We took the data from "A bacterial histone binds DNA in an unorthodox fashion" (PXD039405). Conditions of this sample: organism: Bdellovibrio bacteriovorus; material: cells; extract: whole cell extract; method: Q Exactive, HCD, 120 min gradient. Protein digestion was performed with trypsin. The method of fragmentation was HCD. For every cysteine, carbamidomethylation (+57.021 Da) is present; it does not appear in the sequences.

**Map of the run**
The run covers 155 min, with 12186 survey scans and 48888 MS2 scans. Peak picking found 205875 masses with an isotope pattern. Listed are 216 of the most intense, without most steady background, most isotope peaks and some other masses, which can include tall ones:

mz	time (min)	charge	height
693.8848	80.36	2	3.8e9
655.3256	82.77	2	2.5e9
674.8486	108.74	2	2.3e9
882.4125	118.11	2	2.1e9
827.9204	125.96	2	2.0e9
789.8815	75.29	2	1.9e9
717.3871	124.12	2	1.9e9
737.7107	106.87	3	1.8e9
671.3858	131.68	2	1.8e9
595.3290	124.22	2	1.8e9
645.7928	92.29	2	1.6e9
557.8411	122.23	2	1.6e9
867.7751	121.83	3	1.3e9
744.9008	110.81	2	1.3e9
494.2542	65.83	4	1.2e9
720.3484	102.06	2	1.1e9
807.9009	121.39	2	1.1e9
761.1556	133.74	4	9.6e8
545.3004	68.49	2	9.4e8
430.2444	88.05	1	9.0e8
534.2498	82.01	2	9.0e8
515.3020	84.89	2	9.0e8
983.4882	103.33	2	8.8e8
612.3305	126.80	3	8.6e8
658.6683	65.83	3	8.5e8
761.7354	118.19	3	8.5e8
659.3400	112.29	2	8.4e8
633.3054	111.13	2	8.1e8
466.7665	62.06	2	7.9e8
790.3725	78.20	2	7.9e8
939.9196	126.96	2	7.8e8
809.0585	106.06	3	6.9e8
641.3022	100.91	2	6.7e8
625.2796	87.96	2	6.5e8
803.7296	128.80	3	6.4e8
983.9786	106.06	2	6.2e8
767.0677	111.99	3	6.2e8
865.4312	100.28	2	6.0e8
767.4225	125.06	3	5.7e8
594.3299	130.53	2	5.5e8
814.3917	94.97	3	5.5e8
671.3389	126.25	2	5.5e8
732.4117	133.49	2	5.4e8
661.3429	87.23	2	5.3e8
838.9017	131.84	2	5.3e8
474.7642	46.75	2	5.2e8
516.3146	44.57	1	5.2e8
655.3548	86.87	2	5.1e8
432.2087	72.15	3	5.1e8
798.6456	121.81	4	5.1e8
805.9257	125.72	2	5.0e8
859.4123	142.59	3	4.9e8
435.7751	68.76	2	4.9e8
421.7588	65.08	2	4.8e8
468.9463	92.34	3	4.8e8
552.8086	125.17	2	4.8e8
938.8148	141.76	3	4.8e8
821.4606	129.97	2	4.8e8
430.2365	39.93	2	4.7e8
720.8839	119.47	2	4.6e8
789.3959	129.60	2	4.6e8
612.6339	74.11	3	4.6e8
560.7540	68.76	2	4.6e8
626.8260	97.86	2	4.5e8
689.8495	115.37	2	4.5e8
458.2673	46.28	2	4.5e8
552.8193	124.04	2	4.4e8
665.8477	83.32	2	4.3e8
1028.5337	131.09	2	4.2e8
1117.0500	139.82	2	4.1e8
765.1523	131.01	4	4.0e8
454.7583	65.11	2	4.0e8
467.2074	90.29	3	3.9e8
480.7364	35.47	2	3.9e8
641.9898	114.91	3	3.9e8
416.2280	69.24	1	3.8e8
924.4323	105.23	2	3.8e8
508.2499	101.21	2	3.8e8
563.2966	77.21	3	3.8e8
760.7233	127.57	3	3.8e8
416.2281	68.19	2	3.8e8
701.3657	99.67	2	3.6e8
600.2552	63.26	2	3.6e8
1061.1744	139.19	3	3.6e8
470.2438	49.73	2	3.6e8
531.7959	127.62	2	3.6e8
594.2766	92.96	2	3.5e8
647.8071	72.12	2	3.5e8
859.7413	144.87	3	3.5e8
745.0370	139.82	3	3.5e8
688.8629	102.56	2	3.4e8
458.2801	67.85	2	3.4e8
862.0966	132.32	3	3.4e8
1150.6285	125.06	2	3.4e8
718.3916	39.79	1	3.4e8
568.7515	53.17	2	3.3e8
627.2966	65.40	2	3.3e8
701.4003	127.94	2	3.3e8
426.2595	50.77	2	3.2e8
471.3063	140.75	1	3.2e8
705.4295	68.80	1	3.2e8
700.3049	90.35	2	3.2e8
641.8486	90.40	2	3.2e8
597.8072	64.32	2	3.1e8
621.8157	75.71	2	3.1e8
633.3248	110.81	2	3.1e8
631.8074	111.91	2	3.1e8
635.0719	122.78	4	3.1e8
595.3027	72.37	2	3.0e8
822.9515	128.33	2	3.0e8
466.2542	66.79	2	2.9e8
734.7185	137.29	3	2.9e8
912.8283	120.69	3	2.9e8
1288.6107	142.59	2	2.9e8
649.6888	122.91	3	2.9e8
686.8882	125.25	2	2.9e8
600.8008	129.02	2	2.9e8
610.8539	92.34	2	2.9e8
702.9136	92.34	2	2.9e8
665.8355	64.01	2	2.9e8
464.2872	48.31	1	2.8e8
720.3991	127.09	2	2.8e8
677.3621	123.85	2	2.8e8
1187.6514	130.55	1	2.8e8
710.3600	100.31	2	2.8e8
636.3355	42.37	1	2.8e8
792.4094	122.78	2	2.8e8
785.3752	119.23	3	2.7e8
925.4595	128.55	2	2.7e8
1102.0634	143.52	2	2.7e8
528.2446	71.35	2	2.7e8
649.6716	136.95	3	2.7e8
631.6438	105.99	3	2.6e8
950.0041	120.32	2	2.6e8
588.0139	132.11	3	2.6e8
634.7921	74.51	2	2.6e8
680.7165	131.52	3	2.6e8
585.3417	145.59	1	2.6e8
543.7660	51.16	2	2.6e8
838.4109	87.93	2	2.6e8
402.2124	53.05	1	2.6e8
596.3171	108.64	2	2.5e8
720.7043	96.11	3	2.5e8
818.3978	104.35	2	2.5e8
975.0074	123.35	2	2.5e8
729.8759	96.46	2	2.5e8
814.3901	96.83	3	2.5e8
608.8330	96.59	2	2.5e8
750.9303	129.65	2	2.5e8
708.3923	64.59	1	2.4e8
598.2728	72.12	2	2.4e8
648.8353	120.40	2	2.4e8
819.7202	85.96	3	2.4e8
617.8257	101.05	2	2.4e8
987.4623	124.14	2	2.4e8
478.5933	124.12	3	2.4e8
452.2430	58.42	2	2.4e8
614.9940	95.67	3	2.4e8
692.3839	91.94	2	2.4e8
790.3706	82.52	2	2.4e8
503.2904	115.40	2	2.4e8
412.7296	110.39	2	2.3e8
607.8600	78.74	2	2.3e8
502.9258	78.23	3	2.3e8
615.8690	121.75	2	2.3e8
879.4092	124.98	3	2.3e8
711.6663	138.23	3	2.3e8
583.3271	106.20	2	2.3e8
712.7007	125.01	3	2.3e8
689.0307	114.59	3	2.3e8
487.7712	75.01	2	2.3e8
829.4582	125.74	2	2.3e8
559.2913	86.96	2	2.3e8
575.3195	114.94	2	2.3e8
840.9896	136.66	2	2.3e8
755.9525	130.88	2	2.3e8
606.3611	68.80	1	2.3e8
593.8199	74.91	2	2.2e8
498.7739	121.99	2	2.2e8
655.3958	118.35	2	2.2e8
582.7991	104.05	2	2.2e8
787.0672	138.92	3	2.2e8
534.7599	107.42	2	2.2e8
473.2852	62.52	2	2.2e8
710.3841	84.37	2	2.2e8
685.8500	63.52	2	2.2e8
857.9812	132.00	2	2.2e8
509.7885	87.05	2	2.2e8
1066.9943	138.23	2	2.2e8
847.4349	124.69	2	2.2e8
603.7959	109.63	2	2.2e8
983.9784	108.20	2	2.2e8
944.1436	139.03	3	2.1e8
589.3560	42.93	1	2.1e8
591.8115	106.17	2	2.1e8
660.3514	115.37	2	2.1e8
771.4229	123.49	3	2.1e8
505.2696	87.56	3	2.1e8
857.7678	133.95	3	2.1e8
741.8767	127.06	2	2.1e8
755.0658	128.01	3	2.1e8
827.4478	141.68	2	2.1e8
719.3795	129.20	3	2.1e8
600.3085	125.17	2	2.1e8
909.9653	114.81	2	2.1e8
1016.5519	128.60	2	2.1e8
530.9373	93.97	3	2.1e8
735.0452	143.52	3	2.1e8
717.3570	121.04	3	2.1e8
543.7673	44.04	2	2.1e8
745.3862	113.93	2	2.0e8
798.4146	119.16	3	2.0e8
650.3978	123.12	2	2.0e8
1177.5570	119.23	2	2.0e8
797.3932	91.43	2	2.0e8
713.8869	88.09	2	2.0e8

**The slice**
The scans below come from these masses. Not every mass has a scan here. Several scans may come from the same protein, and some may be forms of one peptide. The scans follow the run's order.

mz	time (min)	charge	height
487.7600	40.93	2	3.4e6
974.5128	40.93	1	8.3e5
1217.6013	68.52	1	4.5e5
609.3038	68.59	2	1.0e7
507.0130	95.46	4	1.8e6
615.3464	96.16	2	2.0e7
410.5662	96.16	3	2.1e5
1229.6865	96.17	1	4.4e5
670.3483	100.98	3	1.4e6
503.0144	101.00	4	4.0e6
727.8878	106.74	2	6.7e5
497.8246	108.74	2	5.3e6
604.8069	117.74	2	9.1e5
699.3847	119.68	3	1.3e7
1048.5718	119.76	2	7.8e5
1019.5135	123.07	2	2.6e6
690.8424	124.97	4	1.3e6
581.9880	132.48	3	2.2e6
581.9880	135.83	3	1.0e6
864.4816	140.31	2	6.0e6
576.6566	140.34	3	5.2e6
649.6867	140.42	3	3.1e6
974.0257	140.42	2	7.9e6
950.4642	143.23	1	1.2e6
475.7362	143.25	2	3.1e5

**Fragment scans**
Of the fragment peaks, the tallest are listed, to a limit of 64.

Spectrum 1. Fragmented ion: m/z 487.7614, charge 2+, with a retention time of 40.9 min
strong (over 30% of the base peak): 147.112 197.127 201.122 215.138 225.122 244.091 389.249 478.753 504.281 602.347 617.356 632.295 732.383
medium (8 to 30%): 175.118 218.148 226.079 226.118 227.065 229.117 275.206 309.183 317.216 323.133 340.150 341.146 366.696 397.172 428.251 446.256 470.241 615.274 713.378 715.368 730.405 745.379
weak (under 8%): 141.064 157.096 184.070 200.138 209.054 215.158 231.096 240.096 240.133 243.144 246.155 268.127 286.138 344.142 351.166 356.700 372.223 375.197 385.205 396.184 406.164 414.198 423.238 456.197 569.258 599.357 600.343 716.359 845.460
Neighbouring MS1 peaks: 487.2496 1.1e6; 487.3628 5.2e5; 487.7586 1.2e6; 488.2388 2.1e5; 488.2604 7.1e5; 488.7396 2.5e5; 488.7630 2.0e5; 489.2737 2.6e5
Matched peaks: y1 +K = 147.112, y2 +K = 275.206, y3 +N = 389.249, y4 +D = 504.281, y5 +L = 617.356, y5^2 = 309.183, y6 +D = 732.383, y6^2 = 366.696, y7 +L = 845.460, y7^2 = 423.238, y3-17 = 372.223, y5-18 = 599.357, y6-17 = 715.368, b2-18 = 225.122, b3-18 = 340.150, a2 = 215.138, p-18^2 = 478.753, internal LD-28 = 201.122, internal LD = 229.117, internal NK = 243.144, internal DLD = 344.142
Candidates, best first:
1. ELDLDNKK	99%
Likely co-fragmented peptide: DQQGVEVAK [z=2] - y2 = 218.148, b2 = 244.091, y3 = 317.216, y4 = 446.256, y6 = 602.347, y7 = 730.405

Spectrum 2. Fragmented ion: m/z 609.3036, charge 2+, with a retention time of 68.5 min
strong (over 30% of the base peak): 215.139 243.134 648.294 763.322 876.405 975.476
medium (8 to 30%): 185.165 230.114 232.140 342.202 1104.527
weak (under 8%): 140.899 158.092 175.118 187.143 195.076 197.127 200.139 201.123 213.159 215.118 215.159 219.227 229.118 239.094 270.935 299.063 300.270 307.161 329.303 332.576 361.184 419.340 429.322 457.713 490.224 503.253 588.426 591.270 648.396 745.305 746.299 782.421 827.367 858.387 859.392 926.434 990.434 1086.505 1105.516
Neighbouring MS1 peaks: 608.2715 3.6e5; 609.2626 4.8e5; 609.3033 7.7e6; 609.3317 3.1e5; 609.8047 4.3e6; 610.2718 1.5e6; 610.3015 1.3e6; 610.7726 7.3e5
Matched peaks: y1 +R = 175.118, y2 +G = 232.140, y3 +E = 361.184, y4 +E = 490.224, y5 +T = 591.270, y6 +G = 648.294, y7 +D = 763.322, y8 +I = 876.405, y9 +V = 975.476, y10 +E = 1104.527, b2 +IE = 243.134, b3 +V = 342.202, y1-17 = 158.092, y7-18 = 745.305, y7-17 = 746.299, y8-18 = 858.387, y10-18 = 1086.505, a2 = 215.139, internal VI-28 = 185.165, internal EV-28 = 201.123, internal VI = 213.159, internal EV = 229.118, y8-18 isotope = 859.392
Candidates, best first:
1. IEVIDGTEEGR	99%

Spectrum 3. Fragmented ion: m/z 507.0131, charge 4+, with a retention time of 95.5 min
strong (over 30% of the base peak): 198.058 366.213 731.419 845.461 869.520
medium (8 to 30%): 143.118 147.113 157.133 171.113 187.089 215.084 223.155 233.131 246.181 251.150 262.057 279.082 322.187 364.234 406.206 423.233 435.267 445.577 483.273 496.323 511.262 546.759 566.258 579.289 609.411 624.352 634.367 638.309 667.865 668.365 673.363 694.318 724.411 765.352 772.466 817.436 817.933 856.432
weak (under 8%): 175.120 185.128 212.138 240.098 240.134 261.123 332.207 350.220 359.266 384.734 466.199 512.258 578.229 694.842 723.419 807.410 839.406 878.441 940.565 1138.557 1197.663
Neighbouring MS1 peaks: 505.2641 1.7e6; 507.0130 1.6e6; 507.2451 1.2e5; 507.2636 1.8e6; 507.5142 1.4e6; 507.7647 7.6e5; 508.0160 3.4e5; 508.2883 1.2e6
Matched peaks: y1 +K = 147.113, y2 +V = 246.181, y3 +I = 359.266, y4 +H = 496.323, y5 +L = 609.411, y6 +Y = 772.466, y7 +P = 869.520, y7^2 = 435.267, y8 +A = 940.565, y10 +EQ = 1197.663, y11^2 +H = 667.865, y11^3 = 445.577, y12^2 +I = 724.411, y12^3 = 483.273, y14^2 +AD = 817.436, b2 +MM[Oxidation] = 279.082, b5 +IAD = 578.229, b13^2 = 765.352, b2-64 = 215.084, internal HIV = 350.220, internal LHI = 364.234, internal PYLH = 511.262, internal PYLHI = 624.352, internal PYLHIV = 723.419, y11^2 isotope = 668.365, y14^2 isotope = 817.933
Candidates, best first:
1. MM[Oxidation]IADIHEQAPYLHIVK	80%
2. M[Oxidation]MIADIHEQAPYLHIVK	20%

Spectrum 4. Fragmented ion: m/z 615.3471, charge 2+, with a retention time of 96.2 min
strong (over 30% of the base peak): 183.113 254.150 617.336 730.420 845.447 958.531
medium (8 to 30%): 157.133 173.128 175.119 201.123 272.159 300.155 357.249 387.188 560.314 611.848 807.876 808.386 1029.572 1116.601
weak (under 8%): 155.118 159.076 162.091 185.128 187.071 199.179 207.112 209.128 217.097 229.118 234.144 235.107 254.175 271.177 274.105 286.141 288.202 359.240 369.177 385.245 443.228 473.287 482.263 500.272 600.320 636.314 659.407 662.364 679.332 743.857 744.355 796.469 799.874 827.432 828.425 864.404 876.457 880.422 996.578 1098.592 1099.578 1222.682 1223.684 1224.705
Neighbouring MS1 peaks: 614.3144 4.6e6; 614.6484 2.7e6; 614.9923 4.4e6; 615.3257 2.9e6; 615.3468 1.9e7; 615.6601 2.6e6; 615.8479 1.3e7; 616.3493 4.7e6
Matched peaks: y1 +R = 175.119, y2 +I = 288.202, y3 +A = 359.240, y4 +N = 473.287, y5 +S = 560.314, y6 +G = 617.336, y7 +I = 730.420, y8 +D = 845.447, y9 +I = 958.531, y10 +A = 1029.572, y11 +S = 1116.601, b2 +IS = 201.123, b3 +A = 272.159, b4 +I = 385.245, b5 +D = 500.272, y2-17 = 271.177, y8-18 = 827.432, y8-17 = 828.425, y11-18 = 1098.592, y11-17 = 1099.578, b2-18 = 183.113, b3-18 = 254.150, b5-18 = 482.263, a2 = 173.128, a4 = 357.249, internal AI-28 = 157.133, internal SA = 159.076, internal AI = 185.128, internal ID = 229.118, internal DIG = 286.141, internal AID = 300.155, internal SAID = 387.188
Candidates, best first:
1. ISAIDIGSNAIR	95%

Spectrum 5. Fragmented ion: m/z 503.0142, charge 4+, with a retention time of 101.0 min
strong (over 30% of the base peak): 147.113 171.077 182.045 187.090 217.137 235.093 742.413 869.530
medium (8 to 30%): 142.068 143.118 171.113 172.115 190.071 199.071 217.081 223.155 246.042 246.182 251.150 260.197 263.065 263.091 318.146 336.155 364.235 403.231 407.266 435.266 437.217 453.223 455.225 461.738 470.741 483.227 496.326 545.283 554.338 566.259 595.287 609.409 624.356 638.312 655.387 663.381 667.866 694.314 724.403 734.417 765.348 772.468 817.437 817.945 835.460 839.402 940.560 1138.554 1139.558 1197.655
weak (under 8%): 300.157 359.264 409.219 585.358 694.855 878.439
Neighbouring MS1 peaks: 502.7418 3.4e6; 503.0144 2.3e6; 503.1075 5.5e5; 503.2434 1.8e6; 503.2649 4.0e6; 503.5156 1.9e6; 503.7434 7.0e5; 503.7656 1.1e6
Matched peaks: y1 +K = 147.113, y2 +V = 246.182, y3 +I = 359.264, y4 +H = 496.326, y5 +L = 609.409, y6 +Y = 772.468, y7 +P = 869.530, y7^2 = 435.266, y8 +A = 940.560, y10 +EQ = 1197.655, y11^2 +H = 667.866, y12^2 +I = 724.403, y14^2 +AD = 817.437, y14^4 = 409.219, b2 +MM = 263.091, a2 = 235.093, internal IAD = 300.157, internal LHI = 364.235, internal ADIH = 437.217, y14^2 isotope = 817.945
Candidates, best first:
1. MMIADIHEQAPYLHIVK	99%

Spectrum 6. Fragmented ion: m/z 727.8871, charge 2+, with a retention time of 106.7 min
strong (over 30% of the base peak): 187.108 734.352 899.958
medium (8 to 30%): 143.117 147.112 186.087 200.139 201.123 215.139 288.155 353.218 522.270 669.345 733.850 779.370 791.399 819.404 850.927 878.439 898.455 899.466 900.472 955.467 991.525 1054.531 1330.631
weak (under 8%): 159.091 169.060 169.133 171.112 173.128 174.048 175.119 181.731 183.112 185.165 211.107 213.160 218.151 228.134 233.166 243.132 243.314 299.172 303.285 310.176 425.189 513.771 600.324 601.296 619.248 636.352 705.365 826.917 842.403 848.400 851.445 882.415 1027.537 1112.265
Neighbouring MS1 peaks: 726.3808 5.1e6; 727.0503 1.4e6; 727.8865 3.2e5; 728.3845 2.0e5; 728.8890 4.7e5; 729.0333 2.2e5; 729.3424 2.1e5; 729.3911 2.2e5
Matched peaks: y2 +PA = 187.108, y3 +T = 288.155, b2 +LG = 171.112, b5 +HDV = 522.270, b6 +F = 669.345, b8 +TQ = 898.455, b9 +G = 955.467, b10 +V = 1054.531, a2 = 143.117
Candidates, best first:
1. LGHDVFTQGVITPA	99%

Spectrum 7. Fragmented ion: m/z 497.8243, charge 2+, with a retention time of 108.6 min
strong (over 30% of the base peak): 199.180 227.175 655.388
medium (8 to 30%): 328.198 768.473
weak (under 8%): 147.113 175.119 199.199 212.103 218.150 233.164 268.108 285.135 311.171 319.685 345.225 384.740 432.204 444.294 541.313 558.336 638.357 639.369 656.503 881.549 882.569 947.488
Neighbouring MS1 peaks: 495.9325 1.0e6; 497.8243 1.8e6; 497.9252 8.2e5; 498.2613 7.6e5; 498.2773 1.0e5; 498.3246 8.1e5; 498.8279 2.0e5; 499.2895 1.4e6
Matched peaks: y1 +R = 175.119, y3 +GL = 345.225, y4 +V = 444.294, y5 +N = 558.336, y6 +P = 655.388, y6^2 = 328.198, y7 +I = 768.473, y7^2 = 384.740, y8 +L = 881.549, b2 +IL = 227.175, y5-17 = 541.313, y6-17 = 638.357, y6-17^2 = 319.685, a2 = 199.180, internal PN = 212.103, internal PNV = 311.171
Candidates, best first:
1. ILIPNVGLR	99%

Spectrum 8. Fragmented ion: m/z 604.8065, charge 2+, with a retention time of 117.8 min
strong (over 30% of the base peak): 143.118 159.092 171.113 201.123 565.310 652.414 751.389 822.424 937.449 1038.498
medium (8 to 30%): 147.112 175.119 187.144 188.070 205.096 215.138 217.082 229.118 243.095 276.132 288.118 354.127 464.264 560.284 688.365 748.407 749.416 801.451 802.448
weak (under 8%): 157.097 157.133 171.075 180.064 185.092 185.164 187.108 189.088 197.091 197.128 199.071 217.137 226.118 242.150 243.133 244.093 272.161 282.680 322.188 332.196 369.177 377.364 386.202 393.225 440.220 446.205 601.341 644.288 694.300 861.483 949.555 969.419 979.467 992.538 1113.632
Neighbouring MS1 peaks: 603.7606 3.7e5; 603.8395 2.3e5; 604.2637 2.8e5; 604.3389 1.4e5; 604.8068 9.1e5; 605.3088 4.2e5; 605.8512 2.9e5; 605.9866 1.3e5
Matched peaks: y1 +R = 175.119, y2 +F = 322.188, y3 +A = 393.225, y4 +A = 464.264, y5 +T = 565.310, y6 +W = 751.389, y7 +A = 822.424, y8 +D = 937.449, y9 +T = 1038.498, b2 +AV = 171.113, b3 +T = 272.161, y10-18^2 = 560.284, b4-18 = 369.177, a2 = 143.118, internal TD-28 = 189.088, internal TD-18 = 199.071, internal VT = 201.123, internal TD = 217.082, internal TDA = 288.118, Imm-W = 159.092
Candidates, best first:
1. AVTDAWTAAFR	99%

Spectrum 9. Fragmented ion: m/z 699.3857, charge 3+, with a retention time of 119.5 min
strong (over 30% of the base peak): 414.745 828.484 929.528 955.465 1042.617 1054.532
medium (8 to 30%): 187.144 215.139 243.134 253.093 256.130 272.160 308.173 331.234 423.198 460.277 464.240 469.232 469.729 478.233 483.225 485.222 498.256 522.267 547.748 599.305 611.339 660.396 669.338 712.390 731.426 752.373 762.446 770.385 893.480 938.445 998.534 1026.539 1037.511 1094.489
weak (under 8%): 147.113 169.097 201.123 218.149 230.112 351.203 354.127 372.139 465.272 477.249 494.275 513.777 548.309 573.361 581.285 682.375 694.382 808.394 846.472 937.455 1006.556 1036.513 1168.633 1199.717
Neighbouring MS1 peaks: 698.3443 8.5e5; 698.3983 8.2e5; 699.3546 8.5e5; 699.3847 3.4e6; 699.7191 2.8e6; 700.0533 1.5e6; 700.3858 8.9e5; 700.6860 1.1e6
Relative to scan 6, the neutral mass is about 641.38 Da heavier. The peaks in common include that scan's b5, b6, b9 and b10. Shifted by that mass: scan 6's y2 to 828.484 (y8 here), y3 to 929.528 (y9 here).
Matched peaks: y1 +K = 147.113, y2 +A = 218.149, y3 +I = 331.234, y4 +E = 460.277, y5 +L = 573.361, y6 +S = 660.396, y7 +A = 731.426, y8 +P = 828.484, y8^2 = 414.745, y9 +T = 929.528, y9^2 = 465.272, y10 +I = 1042.617, b3 +LGH = 308.173, b4 +D = 423.198, b5 +V = 522.267, b6 +F = 669.338, b7 +T = 770.385, b9 +QG = 955.465, b9^2 = 478.233, b10 +V = 1054.532, y2-17 = 201.123, b7-18 = 752.373, b9-18 = 937.455, b9-17 = 938.445, b9-18^2 = 469.232, b9-17^2 = 469.729, b10-18 = 1036.513, b10-17 = 1037.511, a5 = 494.275, a10 = 1026.539, internal PA = 169.097, internal IT-28 = 187.144, internal IT = 215.139, internal TQ = 230.112, internal LE = 243.134, internal HD = 253.093, internal PAS = 256.130, internal ASL = 272.160, internal PASLE = 498.256, internal PASLEI = 611.339
Candidates, best first:
1. LGHDVFTQGVITPASLEIAK	99%

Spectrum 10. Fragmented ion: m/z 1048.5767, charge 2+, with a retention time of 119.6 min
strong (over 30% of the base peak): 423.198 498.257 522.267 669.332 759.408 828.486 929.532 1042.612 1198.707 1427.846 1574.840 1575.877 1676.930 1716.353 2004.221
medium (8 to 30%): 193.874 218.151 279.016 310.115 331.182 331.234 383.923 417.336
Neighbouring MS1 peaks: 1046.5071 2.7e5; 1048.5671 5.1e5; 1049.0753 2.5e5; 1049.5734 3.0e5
Same neutral mass as scan 9, in a different charge state and at about the same time. Shared peaks include that scan's b4, b5, b6, y2, y3, y8, y9 and y10.
Matched peaks: y2 +AK = 218.151, y3 +I = 331.234, y8 = 828.486, y9 +T = 929.532, y10 +I = 1042.612, y12 +GV = 1198.707, b4 = 423.198, b5 +V = 522.267, b6 +F = 669.332, internal GHD = 310.115, internal PASLE = 498.257
Candidates, best first:
1. LGHDVFTQGVITPASLEIAK	90%

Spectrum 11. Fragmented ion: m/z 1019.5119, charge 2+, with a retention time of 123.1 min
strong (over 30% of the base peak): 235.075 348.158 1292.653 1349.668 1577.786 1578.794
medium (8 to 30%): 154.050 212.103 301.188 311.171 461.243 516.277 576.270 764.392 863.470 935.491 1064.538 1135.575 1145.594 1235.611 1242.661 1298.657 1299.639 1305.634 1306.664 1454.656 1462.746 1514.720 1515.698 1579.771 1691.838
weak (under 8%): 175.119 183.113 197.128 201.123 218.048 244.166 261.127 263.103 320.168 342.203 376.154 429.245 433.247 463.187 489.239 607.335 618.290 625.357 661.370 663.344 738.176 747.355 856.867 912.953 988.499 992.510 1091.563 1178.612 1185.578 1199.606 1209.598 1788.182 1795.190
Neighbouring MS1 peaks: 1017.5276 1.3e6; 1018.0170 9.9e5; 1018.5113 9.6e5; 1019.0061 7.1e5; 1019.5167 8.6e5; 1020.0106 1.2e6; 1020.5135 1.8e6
Matched peaks: y2 +PK = 244.166, y3 +G = 301.188, y4 +Q = 429.245, y5 +S = 516.277, y6 +F = 663.344, y7 +T = 764.392, y8 +V = 863.470, y9 +E = 992.510, y10 +V = 1091.563, y11 +S = 1178.612, y12 +G = 1235.611, y13 +G = 1292.653, y14 +G = 1349.668, y15 +I = 1462.746, y16 +D = 1577.786, b2 +SM[Oxidation] = 235.075, b3 +L = 348.158, b4 +I = 461.243, b5 +D = 576.270, b6-64 = 625.357, a3 = 320.168, a4 = 433.247, internal VT-18 = 183.113, internal VT = 201.123, internal M[Oxidation]L = 261.127, internal LID = 342.203, internal M[Oxidation]LID = 489.239, y16 isotope = 1578.794
Candidates, best first:
1. SM[Oxidation]LIDIGGGSVEVTFSQGPK	99%

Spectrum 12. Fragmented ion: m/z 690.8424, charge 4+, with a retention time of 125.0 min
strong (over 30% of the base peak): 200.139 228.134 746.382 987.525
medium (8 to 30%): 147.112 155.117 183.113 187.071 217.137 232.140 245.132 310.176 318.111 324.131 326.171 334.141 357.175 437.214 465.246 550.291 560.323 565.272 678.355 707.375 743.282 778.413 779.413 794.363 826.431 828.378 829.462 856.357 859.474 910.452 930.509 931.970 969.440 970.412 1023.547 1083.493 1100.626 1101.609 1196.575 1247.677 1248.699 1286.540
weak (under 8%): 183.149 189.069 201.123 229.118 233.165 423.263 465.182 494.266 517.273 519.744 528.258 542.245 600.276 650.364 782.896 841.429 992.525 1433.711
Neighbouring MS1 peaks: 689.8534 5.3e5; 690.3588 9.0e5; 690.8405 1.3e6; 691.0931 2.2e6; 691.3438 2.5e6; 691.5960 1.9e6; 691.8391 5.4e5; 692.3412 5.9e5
Matched peaks: y1 +K = 147.112, y2 +Y = 310.176, y3 +I = 423.263, y4 +H = 560.323, y6 +GE = 746.382, y7 +L = 859.474, y8 +A = 930.509, y9 +G = 987.525, y9^2 = 494.266, y10 +I = 1100.626, y11 +F = 1247.677, y14^2 +MGE = 782.896, b2 +NL = 228.134, b7 = 856.357, b8 +N = 970.412, b9 +I = 1083.493, b9^2 = 542.245, b10 +I = 1196.575, a2 = 200.139, internal GE = 187.071, internal MG = 189.069, internal IM-28 = 217.137, internal IM = 245.132, internal MGE = 318.111, internal GEH = 324.131, internal GEF = 334.141, internal LGEH = 437.214, internal MGEF = 465.182
Candidates, best first:
1. NLTENHM[Oxidation]NIIMGEFIGALGEHIYK	99%

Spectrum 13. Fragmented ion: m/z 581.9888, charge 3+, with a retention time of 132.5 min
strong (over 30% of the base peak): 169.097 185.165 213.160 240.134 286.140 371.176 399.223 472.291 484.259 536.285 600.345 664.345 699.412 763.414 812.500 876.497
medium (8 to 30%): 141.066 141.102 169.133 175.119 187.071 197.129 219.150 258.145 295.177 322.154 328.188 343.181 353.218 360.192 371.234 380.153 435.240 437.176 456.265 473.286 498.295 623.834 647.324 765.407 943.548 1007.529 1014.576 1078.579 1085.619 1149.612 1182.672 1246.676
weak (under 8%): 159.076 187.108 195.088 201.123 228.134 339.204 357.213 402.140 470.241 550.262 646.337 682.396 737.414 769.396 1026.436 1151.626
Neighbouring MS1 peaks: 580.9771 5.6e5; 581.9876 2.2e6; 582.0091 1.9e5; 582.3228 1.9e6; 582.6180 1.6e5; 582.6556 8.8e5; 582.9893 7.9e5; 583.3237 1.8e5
Matched peaks: y1 +R = 175.119, y2 +M[Oxidation] = 322.154, y3 +I = 435.240, y4 +T = 536.285, y5 +Q = 664.345, y6 +V = 763.414, y7 +L = 876.497, y8 +M = 1007.529, y9 +A = 1078.579, y10 +A = 1149.612, y11 +P = 1246.676, y11^2 = 623.834, b2 +AD = 187.071, b3 +V = 286.140, b4 +I = 399.223, b5 +V = 498.295, b8 +PAA = 737.414, y4-64 = 472.291, y5-64 = 600.345, y5-18 = 646.337, y5-17 = 647.324, y6-64 = 699.412, y7-64 = 812.500, y9-64 = 1014.576, y10-64 = 1085.619, y11-64 = 1182.672, a2 = 159.076, a3 = 258.145, internal PAA = 240.134, internal DVI = 328.188, internal VPAA = 339.204, internal PAAM = 371.176, internal PAAML = 484.259
Candidates, best first:
1. ADVIVPAAMLVQTIM[Oxidation]R	99%

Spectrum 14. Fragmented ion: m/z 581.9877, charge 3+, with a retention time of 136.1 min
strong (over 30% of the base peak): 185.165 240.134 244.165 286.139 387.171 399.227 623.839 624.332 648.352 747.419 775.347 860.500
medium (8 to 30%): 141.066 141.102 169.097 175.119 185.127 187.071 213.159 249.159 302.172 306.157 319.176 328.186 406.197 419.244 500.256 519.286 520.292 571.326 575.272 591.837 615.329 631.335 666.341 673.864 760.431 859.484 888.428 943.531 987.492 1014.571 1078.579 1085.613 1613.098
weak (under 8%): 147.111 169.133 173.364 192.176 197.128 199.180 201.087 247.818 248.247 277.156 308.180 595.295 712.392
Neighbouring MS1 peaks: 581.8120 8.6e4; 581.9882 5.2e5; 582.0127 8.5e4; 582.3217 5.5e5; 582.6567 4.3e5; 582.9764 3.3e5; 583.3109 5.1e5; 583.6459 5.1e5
Same precursor as scan 13, but 4 min later. A modification may sit on another residue here, which would move the fragments between the two sites. Shared peaks include scan 13's b2, b3, b4, y1, y9 and y11^2.
Matched peaks: y1 +R = 175.119, y2 +M = 306.157, y3 +I = 419.244, y4 +T = 520.292, y5 +Q = 648.352, y6 +V = 747.419, y7 +L = 860.500, y9 +AM[Oxidation] = 1078.579, y11^2 +PA = 623.839, b2 +AD = 187.071, b3 +V = 286.139, b4 +I = 399.227, y10-64 = 1085.613, y11-64^2 = 591.837, y11-17^2 = 615.329, internal PA-28 = 141.102, internal PA = 169.097, internal VP-28 = 169.133, internal VI-28 = 185.165, internal VP = 197.128, internal VI = 213.159, internal PAA = 240.134, internal DVI = 328.186, internal PAAM[Oxidation] = 387.171, internal PAAM[Oxidation]L = 500.256
Candidates, best first:
1. ADVIVPAAM[Oxidation]LVQTIMR	99%

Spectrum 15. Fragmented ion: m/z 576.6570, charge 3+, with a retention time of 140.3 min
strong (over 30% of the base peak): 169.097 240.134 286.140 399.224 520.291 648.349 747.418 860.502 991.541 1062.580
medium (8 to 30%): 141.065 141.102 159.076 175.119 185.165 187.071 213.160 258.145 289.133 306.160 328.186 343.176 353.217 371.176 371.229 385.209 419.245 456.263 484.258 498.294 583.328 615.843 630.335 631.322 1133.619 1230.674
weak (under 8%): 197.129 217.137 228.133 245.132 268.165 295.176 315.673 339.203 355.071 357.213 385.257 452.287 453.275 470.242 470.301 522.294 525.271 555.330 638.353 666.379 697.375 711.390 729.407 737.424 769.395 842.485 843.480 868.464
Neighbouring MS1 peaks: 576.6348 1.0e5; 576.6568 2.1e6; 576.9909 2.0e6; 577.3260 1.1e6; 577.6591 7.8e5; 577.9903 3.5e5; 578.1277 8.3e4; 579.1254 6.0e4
Compared with scan 14, this peptide measures about 15.99 Da lighter. The peaks in common include scan 14's b4, y1, y2, y3, y4, y5, y6 and y7. Moved by the same mass, divided by the ion's charge: scan 14's y9 to 1062.580, y11^2 to 615.843.
Matched peaks: y1 +R = 175.119, y2 +M = 306.160, y3 +I = 419.245, y4 +T = 520.291, y5 +Q = 648.349, y6 +V = 747.418, y7 +L = 860.502, y8 +M = 991.541, y9 +A = 1062.580, y10 +A = 1133.619, y11 +P = 1230.674, y11^2 = 615.843, b2 +AD = 187.071, b3 +V = 286.140, b4 +I = 399.224, b5 +V = 498.294, b7 +PA = 666.379, b8 +A = 737.424, b9 +M = 868.464, y2-17 = 289.133, y5-18 = 630.335, y5-17 = 631.322, y5-18^2 = 315.673, y6-18 = 729.407, y7-18 = 842.485, y7-17 = 843.480, a2 = 159.076, a3 = 258.145, a4 = 371.229, internal PA-28 = 141.102, internal PA = 169.097, internal VI-28 = 185.165, internal VP = 197.129, internal VI = 213.160, internal ML-28 = 217.137, internal VQ = 228.133, internal PAA = 240.134, internal ML = 245.132, internal VPA = 268.165, internal DVI = 328.186, internal VPAA = 339.203, internal PAAM = 371.176, internal PAAML = 484.258, internal PAAMLV = 583.328
Candidates, best first:
1. ADVIVPAAMLVQTIMR	99%

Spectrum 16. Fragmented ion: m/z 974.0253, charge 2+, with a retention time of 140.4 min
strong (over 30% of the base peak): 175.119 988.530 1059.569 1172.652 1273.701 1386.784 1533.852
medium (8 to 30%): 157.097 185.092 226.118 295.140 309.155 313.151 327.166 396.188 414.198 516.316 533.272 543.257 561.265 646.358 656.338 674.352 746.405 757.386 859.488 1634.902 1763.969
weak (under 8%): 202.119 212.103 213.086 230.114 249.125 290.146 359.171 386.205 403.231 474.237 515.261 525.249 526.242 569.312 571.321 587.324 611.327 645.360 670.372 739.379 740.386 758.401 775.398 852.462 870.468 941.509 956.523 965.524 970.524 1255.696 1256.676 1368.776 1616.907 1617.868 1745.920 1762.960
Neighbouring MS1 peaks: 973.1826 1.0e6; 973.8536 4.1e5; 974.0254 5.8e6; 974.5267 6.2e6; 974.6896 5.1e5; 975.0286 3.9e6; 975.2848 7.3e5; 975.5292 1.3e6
Matched peaks: y1 +R = 175.119, y2 +D = 290.146, y3 +I = 403.231, y4 +I = 516.316, y5 +E = 645.360, y6 +T = 746.405, y7 +L = 859.488, y8 +E = 988.530, y9 +A = 1059.569, y10 +L = 1172.652, y11 +T = 1273.701, y12 +L = 1386.784, y13 +F = 1533.852, y14 +T = 1634.902, y15 +Q = 1762.960, b2 +SP = 185.092, b3 +Q = 313.151, b4 +T = 414.198, b5 +F = 561.265, b6 +L = 674.352, b7 +T = 775.398, y3-17 = 386.205, y8-18 = 970.524, y11-18 = 1255.696, y11-17 = 1256.676, y12-18 = 1368.776, y14-17 = 1617.868, y15-17 = 1745.920, b3-18 = 295.140, b4-18 = 396.188, b5-18 = 543.257, b6-18 = 656.338, b7-18 = 757.386, b8-18 = 870.468, b9-18 = 941.509, a2 = 157.097, a5 = 533.272, a6 = 646.358, internal QT-28 = 202.119, internal QT-18 = 212.103, internal PQ = 226.118, internal QT = 230.114, internal TF = 249.125, internal PQT-18 = 309.155, internal PQT = 327.166, internal PQTF = 474.237, internal PQTFL = 587.324, y15 isotope = 1763.969
Candidates, best first:
1. SPQTFLTLAELTEIIDR	99%

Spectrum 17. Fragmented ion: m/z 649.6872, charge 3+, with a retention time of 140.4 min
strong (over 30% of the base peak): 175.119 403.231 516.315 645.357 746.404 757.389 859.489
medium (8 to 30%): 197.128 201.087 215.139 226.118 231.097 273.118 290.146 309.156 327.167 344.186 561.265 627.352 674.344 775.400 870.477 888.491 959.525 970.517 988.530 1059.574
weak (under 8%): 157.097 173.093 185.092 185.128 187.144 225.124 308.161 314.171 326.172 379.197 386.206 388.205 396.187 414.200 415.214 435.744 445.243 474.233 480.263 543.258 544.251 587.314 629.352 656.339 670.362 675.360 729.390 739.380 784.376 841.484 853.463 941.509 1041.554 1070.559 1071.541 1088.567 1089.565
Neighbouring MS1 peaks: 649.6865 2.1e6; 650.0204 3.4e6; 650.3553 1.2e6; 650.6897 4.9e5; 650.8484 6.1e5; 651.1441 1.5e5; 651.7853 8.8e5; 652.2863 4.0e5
Same neutral mass as scan 16, in a different charge state and at about the same time. Recurring here: that scan's y2, y3, y4, y5, y6, y7, y8 and y9.
Matched peaks: y1 +R = 175.119, y2 +D = 290.146, y3 +I = 403.231, y4 +I = 516.315, y5 +E = 645.357, y6 +T = 746.404, y7 +L = 859.489, y8 +E = 988.530, y9 +A = 1059.574, b2 +SP = 185.092, b4 +QT = 414.200, b5 +F = 561.265, b7 +LT = 775.400, b8 +L = 888.491, b9 +A = 959.525, b10 +E = 1088.567, y2-17 = 273.118, y3-17 = 386.206, y5-18 = 627.352, y7-18 = 841.484, y8-18 = 970.517, y9-18 = 1041.554, b4-18 = 396.187, b5-18 = 543.258, b6-18 = 656.339, b7-18 = 757.389, b8-18 = 870.477, b9-18 = 941.509, b10-18 = 1070.559, b10-17 = 1071.541, a2 = 157.097, internal AE-28 = 173.093, internal LA = 185.128, internal LT-28 = 187.144, internal LT-18 = 197.128, internal AE = 201.087, internal LT = 215.139, internal PQ = 226.118, internal TE = 231.097, internal PQT-18 = 309.156, internal LAE = 314.171, internal PQT = 327.167, internal PQTF = 474.233, b10 isotope = 1089.565
Candidates, best first:
1. SPQTFLTLAELTEIIDR	99%

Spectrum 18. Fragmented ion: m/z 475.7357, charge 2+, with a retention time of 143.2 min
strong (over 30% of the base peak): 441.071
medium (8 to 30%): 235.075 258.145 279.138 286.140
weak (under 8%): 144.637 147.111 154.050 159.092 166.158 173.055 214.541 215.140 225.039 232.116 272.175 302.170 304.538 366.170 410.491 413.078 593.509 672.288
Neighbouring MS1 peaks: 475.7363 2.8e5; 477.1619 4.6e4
Matched peaks: y2 +M[Oxidation]L = 279.138, y3 +S = 366.170, b2 +DG = 173.055, b3 +L = 286.140, y2-64 = 215.140, y3-64 = 302.170, a3 = 258.145, Imm-W = 159.092
Candidates, best first:
1. DGLIWSM[Oxidation]L	98%

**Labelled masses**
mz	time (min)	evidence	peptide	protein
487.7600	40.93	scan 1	ELDLDNKK	ppx
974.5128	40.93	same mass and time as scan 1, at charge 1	ELDLDNKK	ppx
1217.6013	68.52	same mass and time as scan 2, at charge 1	IEVIDGTEEGR	ppx
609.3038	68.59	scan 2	IEVIDGTEEGR	ppx
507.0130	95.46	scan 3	MM[Oxidation]IADIHEQAPYLHIVK (site uncertain)	ppx
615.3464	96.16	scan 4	ISAIDIGSNAIR	ppx
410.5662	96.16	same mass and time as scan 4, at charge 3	ISAIDIGSNAIR	ppx
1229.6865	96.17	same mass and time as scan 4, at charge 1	ISAIDIGSNAIR	ppx
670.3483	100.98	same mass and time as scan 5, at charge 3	MMIADIHEQAPYLHIVK	ppx
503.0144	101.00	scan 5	MMIADIHEQAPYLHIVK	ppx
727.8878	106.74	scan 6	LGHDVFTQGVITPA	ppx
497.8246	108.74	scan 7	ILIPNVGLR	ppx
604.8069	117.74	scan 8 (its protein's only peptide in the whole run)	AVTDAWTAAFR	murJ (rests on one peptide)
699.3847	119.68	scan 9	LGHDVFTQGVITPASLEIAK	ppx
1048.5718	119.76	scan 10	LGHDVFTQGVITPASLEIAK	ppx
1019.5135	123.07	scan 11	SM[Oxidation]LIDIGGGSVEVTFSQGPK	ppx
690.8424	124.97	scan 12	NLTENHM[Oxidation]NIIMGEFIGALGEHIYK	ppx
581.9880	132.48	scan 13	ADVIVPAAMLVQTIM[Oxidation]R	ppx
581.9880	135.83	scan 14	ADVIVPAAM[Oxidation]LVQTIMR	ppx
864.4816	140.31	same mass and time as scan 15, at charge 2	ADVIVPAAMLVQTIMR	ppx
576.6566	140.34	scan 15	ADVIVPAAMLVQTIMR	ppx
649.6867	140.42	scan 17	SPQTFLTLAELTEIIDR	ppx
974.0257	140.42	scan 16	SPQTFLTLAELTEIIDR	ppx
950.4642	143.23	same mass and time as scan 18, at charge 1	DGLIWSM[Oxidation]L	ppx
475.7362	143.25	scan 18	DGLIWSM[Oxidation]L	ppx

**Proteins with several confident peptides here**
- Scans 1, 2, 3, 4, 5, 6, 7, 9, 10, 11, 12, 13, 14, 15, 16, 17 and 18: 12 peptides of Ppx protein (ppx, Q6MP50). These scans cover residues 20-48, 56-75, 122-132, 141-168, 190-213, 244-260, 280-295 and 302-318 of its 318 residues.